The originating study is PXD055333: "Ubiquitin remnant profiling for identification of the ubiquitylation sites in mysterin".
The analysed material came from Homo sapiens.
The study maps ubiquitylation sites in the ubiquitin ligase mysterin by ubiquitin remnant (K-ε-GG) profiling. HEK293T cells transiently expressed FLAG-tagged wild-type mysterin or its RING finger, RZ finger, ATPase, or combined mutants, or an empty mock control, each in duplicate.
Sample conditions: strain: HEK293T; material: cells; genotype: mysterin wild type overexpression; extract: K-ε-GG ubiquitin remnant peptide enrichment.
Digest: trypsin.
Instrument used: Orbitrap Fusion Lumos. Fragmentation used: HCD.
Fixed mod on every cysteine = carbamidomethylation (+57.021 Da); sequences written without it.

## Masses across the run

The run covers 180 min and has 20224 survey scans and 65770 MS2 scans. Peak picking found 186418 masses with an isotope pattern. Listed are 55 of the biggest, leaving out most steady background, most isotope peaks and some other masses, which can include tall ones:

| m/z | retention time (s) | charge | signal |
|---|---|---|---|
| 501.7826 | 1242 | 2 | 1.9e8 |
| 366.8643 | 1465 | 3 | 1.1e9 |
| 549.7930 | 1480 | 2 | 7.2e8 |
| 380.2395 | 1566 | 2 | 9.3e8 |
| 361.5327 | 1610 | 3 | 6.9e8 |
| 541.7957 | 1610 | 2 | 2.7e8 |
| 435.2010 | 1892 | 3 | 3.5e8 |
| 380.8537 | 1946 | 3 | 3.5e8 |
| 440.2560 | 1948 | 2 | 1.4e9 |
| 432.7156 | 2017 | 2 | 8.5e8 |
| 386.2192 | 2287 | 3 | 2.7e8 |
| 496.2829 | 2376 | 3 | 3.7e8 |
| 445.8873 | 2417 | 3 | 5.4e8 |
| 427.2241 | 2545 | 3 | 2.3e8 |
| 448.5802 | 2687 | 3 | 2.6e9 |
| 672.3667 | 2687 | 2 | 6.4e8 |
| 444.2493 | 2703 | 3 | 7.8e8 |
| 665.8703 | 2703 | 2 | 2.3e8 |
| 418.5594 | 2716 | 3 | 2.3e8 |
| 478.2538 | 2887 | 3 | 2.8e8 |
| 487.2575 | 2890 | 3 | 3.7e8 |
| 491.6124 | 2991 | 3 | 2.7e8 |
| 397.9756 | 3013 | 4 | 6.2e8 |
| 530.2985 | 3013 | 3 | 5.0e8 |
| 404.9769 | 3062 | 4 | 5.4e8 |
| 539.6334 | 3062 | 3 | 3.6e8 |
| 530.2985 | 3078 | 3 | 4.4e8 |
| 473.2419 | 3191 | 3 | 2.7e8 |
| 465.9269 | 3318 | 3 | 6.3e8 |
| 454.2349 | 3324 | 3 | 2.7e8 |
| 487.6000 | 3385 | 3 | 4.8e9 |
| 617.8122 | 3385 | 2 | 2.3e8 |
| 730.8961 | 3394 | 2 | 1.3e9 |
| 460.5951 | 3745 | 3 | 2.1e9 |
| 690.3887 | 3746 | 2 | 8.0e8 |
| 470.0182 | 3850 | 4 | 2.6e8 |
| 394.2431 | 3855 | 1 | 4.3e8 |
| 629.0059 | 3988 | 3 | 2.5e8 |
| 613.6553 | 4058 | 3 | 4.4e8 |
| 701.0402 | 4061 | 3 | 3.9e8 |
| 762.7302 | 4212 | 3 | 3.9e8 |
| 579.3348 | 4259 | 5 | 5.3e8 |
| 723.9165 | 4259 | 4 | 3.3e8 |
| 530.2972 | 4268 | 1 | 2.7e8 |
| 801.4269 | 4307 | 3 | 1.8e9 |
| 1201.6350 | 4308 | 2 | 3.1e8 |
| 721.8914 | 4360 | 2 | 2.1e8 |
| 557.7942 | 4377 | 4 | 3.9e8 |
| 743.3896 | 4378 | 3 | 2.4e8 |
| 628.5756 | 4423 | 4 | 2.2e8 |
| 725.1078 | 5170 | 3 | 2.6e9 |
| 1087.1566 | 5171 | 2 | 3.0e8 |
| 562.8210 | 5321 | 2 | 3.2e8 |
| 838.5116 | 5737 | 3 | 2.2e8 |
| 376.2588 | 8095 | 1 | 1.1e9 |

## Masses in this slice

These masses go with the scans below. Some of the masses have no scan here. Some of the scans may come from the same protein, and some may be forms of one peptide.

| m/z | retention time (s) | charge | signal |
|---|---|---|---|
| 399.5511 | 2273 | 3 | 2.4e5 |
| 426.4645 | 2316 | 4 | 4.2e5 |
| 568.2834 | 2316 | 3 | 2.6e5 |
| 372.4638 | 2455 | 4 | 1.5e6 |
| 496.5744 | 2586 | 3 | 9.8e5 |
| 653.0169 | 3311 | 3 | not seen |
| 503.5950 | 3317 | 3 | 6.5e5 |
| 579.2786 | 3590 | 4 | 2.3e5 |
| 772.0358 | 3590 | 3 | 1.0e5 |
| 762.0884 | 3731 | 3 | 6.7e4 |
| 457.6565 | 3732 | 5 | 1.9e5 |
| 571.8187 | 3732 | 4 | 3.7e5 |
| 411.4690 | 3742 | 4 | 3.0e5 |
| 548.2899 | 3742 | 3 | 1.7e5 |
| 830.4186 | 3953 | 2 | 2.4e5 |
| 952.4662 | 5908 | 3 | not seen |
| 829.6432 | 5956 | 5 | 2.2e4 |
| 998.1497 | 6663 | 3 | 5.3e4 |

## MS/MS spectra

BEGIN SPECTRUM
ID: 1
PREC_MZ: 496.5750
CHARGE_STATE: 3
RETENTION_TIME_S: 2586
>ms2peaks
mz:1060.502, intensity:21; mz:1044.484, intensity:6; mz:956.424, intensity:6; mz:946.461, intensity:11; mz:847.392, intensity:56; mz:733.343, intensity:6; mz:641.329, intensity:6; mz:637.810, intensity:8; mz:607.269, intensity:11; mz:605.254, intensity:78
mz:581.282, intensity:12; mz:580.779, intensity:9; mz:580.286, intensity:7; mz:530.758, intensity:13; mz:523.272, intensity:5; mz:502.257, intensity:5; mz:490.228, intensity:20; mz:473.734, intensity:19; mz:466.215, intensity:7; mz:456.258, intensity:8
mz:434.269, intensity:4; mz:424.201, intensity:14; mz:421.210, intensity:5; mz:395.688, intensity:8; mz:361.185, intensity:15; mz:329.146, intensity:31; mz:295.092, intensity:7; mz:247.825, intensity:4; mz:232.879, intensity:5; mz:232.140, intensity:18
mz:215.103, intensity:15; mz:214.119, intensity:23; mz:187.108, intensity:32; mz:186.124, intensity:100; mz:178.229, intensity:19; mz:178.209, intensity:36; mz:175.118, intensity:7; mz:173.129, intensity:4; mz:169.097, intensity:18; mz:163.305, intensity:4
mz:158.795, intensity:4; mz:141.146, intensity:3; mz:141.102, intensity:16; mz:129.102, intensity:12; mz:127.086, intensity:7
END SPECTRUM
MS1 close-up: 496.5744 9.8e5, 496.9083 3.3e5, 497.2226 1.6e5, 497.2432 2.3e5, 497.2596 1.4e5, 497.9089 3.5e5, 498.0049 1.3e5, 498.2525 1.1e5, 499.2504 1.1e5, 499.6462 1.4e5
Fragment assignments: 175.118 y1, 186.124 a2, 187.108 internal-VD-CO, 214.119 b2, 215.103 internal-VD, 232.140 y2, 329.146 b3, 361.185 y3, 424.201 y6 2+, 456.258 internal-NVK(+114.04), 473.734 y7 2+, 490.228 y4, 530.758 y8 2+, 580.286 y9 2+, 605.254 y5, 637.810 y10 2+, 641.329 b6, 847.392 y6, 946.461 y7, 1060.502 y8
Potential peptides: {"NVDVNVK(+114.04)DEEGR": "high, 99%"}
Protein: Acyl-CoA-binding domain-containing protein 6 (ACBD6, Q9BR61)

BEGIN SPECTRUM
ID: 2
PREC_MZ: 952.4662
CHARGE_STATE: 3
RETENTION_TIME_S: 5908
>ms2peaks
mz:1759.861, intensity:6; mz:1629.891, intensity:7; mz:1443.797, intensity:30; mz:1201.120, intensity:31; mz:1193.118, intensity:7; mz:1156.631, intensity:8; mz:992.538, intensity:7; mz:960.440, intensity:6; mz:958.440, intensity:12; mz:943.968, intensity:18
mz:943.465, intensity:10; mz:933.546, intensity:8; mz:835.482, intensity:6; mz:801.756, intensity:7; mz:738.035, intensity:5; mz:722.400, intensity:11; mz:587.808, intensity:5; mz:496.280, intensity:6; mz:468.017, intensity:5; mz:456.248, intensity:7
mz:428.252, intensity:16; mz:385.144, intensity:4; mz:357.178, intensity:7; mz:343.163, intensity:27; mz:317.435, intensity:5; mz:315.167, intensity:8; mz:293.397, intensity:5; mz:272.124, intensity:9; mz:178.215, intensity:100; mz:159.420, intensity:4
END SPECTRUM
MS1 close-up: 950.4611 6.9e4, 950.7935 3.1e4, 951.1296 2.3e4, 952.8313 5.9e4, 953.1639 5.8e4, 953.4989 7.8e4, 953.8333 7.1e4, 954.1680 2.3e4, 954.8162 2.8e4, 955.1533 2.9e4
Fragment assignments: none
Potential peptides: unidentified

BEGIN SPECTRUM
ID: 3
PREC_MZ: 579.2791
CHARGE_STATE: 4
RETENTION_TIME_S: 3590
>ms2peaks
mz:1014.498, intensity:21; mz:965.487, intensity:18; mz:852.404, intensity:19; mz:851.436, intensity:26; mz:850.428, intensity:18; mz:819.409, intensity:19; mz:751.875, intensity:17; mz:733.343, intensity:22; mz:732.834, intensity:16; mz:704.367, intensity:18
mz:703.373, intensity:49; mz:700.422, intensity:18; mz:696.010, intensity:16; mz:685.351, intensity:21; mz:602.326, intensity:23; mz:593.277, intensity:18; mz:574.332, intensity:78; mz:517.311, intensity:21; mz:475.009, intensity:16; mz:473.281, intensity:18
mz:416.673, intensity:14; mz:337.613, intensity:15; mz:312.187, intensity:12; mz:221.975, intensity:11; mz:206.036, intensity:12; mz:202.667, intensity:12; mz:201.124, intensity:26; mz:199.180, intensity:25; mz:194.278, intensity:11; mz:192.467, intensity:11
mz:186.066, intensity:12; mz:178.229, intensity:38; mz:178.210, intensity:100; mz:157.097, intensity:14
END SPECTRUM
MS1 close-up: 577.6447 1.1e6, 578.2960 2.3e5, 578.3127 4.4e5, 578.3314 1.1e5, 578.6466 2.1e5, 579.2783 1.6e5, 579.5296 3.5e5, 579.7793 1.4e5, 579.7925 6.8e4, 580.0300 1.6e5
Fragment assignments: 157.097 b2, 517.311 y3, 574.332 y4, 593.277 b11-NH3 2+, 703.373 y5, 732.834 b13 2+
Potential peptides: {"VGNCNTPKPSFFDFEGK(+114.04)QK": "fairly high, 85%", "VGNCNTPKPSFFDFEGKQK(+114.04)": "very low, 5%"}
Localization is not certain.
Protein: Acyl-CoA-binding domain-containing protein 6 (ACBD6, Q9BR61)

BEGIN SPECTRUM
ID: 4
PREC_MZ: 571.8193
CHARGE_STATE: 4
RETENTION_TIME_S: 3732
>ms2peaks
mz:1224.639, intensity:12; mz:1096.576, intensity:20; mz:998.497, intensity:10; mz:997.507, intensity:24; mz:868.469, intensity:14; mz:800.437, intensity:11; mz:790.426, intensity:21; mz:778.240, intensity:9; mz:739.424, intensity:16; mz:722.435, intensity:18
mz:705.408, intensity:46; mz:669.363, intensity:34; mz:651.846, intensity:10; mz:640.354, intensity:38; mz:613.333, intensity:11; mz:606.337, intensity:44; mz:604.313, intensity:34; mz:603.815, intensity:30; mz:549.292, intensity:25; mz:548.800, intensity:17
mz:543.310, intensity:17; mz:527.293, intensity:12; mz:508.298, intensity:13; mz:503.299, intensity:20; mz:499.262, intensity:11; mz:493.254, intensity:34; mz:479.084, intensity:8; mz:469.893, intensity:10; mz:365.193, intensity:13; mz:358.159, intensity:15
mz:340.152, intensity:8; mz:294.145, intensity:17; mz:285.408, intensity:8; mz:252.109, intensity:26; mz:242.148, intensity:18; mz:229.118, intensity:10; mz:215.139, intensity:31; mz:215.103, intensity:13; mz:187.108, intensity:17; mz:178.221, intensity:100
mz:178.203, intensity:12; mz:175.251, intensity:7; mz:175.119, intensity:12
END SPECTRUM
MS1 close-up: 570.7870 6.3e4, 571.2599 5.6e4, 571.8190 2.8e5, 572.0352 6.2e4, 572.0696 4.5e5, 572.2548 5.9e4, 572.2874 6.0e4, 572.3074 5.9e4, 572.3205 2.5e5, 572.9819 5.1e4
Fragment assignments: 175.119 y1, 229.118 internal-VE, 252.109 b2, 340.152 internal-VEE-H2O, 358.159 internal-VEE, 365.193 b3, 493.254 b4, 499.262 y8 2+, 503.299 y4, 527.293 y12 3+, 543.310 y17 4+, 548.800 y9 2+, 603.815 y10-H2O 2+, 604.313 y10-NH3 2+, 606.337 b5, 640.354 y5, 669.363 y11 2+, 705.408 b6, 739.424 y6, 790.426 y12 2+, 868.469 y7, 997.507 y8, 1096.576 y9, 1224.639 y10
Potential peptides: {"NHIQLVK(+114.04)LQVEEVHQLSR": "high, 99%"}
Protein: Diablo IAP-binding mitochondrial protein (DIABLO, Q9NR28)

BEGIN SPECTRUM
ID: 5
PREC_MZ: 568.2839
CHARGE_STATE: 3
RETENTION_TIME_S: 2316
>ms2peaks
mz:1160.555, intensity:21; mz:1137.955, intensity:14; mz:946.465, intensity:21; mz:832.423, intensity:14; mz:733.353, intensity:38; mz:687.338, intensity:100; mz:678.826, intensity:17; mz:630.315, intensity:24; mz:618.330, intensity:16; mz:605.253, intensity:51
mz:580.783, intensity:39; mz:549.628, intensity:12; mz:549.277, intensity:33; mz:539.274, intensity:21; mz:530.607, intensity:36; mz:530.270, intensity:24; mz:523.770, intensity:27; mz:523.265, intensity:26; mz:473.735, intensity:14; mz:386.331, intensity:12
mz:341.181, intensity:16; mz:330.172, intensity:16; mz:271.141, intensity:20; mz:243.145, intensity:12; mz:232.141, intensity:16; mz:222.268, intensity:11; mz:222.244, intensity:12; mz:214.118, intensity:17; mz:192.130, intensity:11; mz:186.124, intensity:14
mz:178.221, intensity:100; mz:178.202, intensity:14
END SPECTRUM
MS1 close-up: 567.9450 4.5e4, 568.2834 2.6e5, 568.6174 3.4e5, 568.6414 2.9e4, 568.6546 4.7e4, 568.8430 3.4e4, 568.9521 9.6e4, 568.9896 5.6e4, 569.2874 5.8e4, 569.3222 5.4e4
Fragment assignments: 186.124 internal-NV-CO, 214.118 internal-NV, 232.141 y2, 330.172 b2, 473.735 y8 2+, 523.265 y9 2+, 523.770 y9 2+ M+1, 539.274 y13 3+, 580.783 y10 2+, 605.253 y5, 630.315 y11 2+, 678.826 y12-NH3 2+, 687.338 y12 2+, 733.353 y6, 832.423 y7, 946.465 y8, 1160.555 y10
Potential peptides: {"SK(+114.04)NVDVNVKDEEGR": "high, 99%"}
Protein: Acyl-CoA-binding domain-containing protein 6 (ACBD6, Q9BR61)

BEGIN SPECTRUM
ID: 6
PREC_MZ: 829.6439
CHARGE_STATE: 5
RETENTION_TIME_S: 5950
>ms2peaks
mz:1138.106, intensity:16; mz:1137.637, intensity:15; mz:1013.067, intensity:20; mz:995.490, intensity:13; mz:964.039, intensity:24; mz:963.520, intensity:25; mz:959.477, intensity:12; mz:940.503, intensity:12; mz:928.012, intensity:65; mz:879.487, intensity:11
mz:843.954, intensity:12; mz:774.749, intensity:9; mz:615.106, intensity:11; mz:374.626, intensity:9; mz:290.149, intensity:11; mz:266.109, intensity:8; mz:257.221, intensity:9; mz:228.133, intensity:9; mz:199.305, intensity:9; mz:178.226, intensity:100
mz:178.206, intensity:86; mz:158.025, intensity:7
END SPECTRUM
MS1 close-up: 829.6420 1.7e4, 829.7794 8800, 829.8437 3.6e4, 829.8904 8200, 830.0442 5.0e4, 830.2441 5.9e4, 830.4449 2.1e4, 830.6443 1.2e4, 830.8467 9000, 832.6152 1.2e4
Fragment assignments: 228.133 internal-LGG, 290.149 b3, 843.954 y14 2+, 879.487 y15 2+, 928.012 y16 2+, 959.477 b20-H2O 2+, 963.520 y17 2+, 995.490 b21-NH3 2+, 1013.067 y18 2+
Potential peptides: {"AAFALGGLGSGFASNREELSALVAPAFAHTSQVLVDK(+114.04)SLK": "low, 50%", "AAFALGGLGSGFASNREELSALVAPAFAHTSQVLVDKSLK(+114.04)": "very low, 10%"}
Localization is not certain.
Protein: Multifunctional protein CAD (CAD, P27708), if the peptide is right

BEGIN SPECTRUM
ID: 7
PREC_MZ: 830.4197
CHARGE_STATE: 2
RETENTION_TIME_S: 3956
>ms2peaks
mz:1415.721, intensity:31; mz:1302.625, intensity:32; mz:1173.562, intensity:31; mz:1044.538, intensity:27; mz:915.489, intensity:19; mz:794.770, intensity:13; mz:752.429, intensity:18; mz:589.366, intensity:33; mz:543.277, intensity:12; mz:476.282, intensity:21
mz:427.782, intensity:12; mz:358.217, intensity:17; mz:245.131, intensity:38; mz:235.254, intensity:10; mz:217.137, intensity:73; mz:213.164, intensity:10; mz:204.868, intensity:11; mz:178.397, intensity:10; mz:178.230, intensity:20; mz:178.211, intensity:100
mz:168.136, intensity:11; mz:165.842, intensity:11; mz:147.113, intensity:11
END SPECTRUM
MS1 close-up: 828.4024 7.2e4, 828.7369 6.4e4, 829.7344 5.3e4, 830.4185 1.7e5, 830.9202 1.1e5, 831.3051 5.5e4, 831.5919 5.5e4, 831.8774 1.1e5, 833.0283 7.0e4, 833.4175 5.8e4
Fragment assignments: 147.113 y1, 217.137 a2, 245.131 b2, 358.217 b3, 476.282 y3, 589.366 y4, 752.429 y5, 915.489 y6, 1044.538 y7, 1173.562 y8, 1302.625 y9, 1415.721 y10
Potential peptides: {"MLLEEEYYLSK(+114.04)K": "high, 98%"}
Protein: Deubiquitinase MYSM1 (MYSM1, Q5VVJ2)

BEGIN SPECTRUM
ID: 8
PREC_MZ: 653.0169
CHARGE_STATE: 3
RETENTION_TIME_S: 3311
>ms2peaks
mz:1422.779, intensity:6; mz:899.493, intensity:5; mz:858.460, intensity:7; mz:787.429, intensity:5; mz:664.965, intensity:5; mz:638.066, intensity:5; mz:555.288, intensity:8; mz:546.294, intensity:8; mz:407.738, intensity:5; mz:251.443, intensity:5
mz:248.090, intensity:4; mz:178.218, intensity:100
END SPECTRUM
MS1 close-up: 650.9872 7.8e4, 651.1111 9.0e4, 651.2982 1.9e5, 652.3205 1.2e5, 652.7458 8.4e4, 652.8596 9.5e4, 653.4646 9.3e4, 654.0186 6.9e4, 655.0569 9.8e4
Fragment assignments: 546.294 y4, 787.429 y6, 858.460 y7, 899.493 b6
Potential peptides: {"K(+114.04)AETK(+114.04)LAEAQIEELR": "very low, 35%"}
Protein: Diablo IAP-binding mitochondrial protein (DIABLO, Q9NR28), if the peptide is right

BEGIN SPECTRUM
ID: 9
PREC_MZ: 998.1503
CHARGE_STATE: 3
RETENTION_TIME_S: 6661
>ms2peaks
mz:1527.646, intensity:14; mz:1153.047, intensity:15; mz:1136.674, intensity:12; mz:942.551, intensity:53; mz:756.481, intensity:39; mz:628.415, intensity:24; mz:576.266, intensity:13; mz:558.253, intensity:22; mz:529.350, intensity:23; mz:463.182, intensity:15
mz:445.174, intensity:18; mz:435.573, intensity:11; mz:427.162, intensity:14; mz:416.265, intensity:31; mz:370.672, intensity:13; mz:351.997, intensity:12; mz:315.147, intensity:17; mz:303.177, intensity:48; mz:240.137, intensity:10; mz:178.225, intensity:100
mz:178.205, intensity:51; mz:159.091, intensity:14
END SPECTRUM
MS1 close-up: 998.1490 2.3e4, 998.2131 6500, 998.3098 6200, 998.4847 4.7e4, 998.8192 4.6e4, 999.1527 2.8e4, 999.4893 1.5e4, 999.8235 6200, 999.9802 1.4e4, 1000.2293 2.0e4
Fragment assignments: 159.091 imm(W), 303.177 y3, 315.147 internal-WQ, 416.265 y4, 445.174 b4-H2O, 463.182 b4, 529.350 y5, 558.253 b5-H2O, 576.266 b5, 628.415 y6, 756.481 y7, 942.551 y8
Potential peptides: {"(-17.03)-QYTSLLGK(+114.04)MNSEEEDEVWQVIIGAR": "fairly high, 90%"}
Protein: Diablo IAP-binding mitochondrial protein (DIABLO, Q9NR28)

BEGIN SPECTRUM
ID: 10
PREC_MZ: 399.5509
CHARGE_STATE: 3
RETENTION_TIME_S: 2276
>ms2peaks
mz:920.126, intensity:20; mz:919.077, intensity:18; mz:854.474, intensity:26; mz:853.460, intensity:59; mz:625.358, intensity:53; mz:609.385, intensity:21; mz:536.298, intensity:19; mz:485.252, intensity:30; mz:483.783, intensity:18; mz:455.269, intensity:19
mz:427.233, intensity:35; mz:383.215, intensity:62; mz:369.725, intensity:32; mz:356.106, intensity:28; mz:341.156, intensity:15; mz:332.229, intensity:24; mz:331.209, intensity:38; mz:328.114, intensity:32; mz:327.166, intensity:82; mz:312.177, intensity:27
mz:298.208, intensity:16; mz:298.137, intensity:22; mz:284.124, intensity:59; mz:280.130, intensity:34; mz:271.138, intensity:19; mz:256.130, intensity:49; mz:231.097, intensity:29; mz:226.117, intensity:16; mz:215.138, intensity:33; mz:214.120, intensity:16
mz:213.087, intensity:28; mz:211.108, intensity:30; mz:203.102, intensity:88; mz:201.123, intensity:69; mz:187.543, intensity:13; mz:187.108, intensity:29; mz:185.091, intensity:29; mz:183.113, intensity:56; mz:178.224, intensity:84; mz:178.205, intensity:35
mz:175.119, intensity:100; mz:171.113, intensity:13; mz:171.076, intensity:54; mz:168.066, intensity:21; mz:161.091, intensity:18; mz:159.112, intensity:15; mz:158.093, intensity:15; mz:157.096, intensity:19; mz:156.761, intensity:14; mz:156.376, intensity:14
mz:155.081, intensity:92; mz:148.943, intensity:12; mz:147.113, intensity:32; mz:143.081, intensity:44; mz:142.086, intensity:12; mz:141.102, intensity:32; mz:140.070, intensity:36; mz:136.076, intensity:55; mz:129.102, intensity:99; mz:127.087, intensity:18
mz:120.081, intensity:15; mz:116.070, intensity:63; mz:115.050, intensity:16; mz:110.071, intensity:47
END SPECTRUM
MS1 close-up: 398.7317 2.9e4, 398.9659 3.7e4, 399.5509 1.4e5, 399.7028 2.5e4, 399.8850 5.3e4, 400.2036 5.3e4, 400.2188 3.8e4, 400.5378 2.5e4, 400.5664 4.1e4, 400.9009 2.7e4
Fragment assignments: 110.071 imm(H), 158.093 y1-NH3, 175.119 y1, 203.102 a2, 213.087 b2-H2O, 231.097 b2, 312.177 y2, 369.725 y5 2+, 383.215 y3, 427.233 y6 2+, 483.783 y7 2+, 625.358 y4, 853.460 y6
Potential peptides: {"TEIDLK(+114.04)AHR": "high, 99%"}
Protein: E3 ubiquitin-protein ligase ZNF598 (ZNF598, Q86UK7)

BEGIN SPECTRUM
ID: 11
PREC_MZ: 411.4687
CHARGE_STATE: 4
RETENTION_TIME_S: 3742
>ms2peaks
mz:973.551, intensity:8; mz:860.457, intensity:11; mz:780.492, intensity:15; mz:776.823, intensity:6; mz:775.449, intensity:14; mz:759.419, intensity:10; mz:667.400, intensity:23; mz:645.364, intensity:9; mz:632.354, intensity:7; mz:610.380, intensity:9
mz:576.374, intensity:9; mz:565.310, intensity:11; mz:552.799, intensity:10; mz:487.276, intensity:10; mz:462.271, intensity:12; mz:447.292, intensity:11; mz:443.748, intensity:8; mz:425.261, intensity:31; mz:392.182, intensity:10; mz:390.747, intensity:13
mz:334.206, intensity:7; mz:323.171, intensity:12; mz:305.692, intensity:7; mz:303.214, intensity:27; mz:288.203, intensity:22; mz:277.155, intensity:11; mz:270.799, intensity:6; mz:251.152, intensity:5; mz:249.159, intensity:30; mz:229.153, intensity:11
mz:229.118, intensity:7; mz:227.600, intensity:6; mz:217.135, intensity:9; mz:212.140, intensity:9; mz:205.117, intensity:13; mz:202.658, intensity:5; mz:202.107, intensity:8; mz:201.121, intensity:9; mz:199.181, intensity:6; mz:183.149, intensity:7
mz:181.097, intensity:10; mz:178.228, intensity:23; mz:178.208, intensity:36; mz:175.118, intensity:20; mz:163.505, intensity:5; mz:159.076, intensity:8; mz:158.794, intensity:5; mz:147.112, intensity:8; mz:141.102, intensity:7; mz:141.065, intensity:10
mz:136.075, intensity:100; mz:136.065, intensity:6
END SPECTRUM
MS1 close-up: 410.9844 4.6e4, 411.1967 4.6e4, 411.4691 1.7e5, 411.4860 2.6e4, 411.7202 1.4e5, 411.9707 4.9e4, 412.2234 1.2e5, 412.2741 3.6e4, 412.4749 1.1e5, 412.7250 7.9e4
Fragment assignments: 136.075 imm(Y), 175.118 y1, 201.121 internal-LD-CO, 229.118 internal-LD, 249.159 a2, 251.152 internal-HL, 277.155 b2, 288.203 y2, 334.206 y4 2+, 390.747 y5 2+, 392.182 b3, 425.261 y3, 447.292 y6 2+, 667.400 y4, 780.492 y5
Potential peptides: {"YLDNDELLK(+114.04)HLR": "high, 99%"}
Protein: E3 ubiquitin-protein ligase ZNF598 (ZNF598, Q86UK7)

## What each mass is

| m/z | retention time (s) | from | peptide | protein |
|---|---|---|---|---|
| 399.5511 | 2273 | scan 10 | TEIDLK(+114.04)AHR | ZNF598 |
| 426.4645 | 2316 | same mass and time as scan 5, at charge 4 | SK(+114.04)NVDVNVKDEEGR | ACBD6 |
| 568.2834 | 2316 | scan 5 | SK(+114.04)NVDVNVKDEEGR | ACBD6 |
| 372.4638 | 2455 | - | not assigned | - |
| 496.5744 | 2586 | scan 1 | NVDVNVK(+114.04)DEEGR | ACBD6 |
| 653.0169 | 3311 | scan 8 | K(+114.04)AETK(+114.04)LAEAQIEELR (only a guess) | DIABLO, if the peptide is right |
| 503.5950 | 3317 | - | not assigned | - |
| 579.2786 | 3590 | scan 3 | VGNCNTPKPSFFDFEGK(+114.04)QK (site uncertain) | ACBD6 |
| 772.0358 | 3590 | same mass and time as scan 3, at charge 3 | VGNCNTPKPSFFDFEGK(+114.04)QK (site uncertain) | ACBD6 |
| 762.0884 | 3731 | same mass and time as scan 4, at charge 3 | NHIQLVK(+114.04)LQVEEVHQLSR | DIABLO |
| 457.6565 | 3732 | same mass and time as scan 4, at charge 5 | NHIQLVK(+114.04)LQVEEVHQLSR | DIABLO |
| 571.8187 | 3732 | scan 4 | NHIQLVK(+114.04)LQVEEVHQLSR | DIABLO |
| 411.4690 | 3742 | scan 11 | YLDNDELLK(+114.04)HLR | ZNF598 |
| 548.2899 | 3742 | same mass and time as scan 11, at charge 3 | YLDNDELLK(+114.04)HLR | ZNF598 |
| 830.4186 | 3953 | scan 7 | MLLEEEYYLSK(+114.04)K | MYSM1 |
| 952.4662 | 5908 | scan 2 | not assigned | - |
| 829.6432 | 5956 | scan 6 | AAFALGGLGSGFASNREELSALVAPAFAHTSQVLVDK(+114.04)SLK (uncertain) | CAD, if the peptide is right |
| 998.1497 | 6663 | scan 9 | (-17.03)-QYTSLLGK(+114.04)MNSEEEDEVWQVIIGAR | DIABLO |

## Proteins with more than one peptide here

- Scans 1, 3 and 5: 3 peptides of Acyl-CoA-binding domain-containing protein 6 (ACBD6, Q9BR61). These scans cover residues 77-95 and 180-193 of its 282 residues.
- Scans 4 and 9: 2 peptides of Diablo IAP-binding mitochondrial protein (DIABLO, Q9NR28). These scans cover residues 116-140 and 185-202 of its 239 residues. Scan 8 may belong here too.
- Scans 10 and 11: 2 peptides of E3 ubiquitin-protein ligase ZNF598 (ZNF598, Q86UK7). These scans cover residues 196-207 and 258-266 of its 904 residues.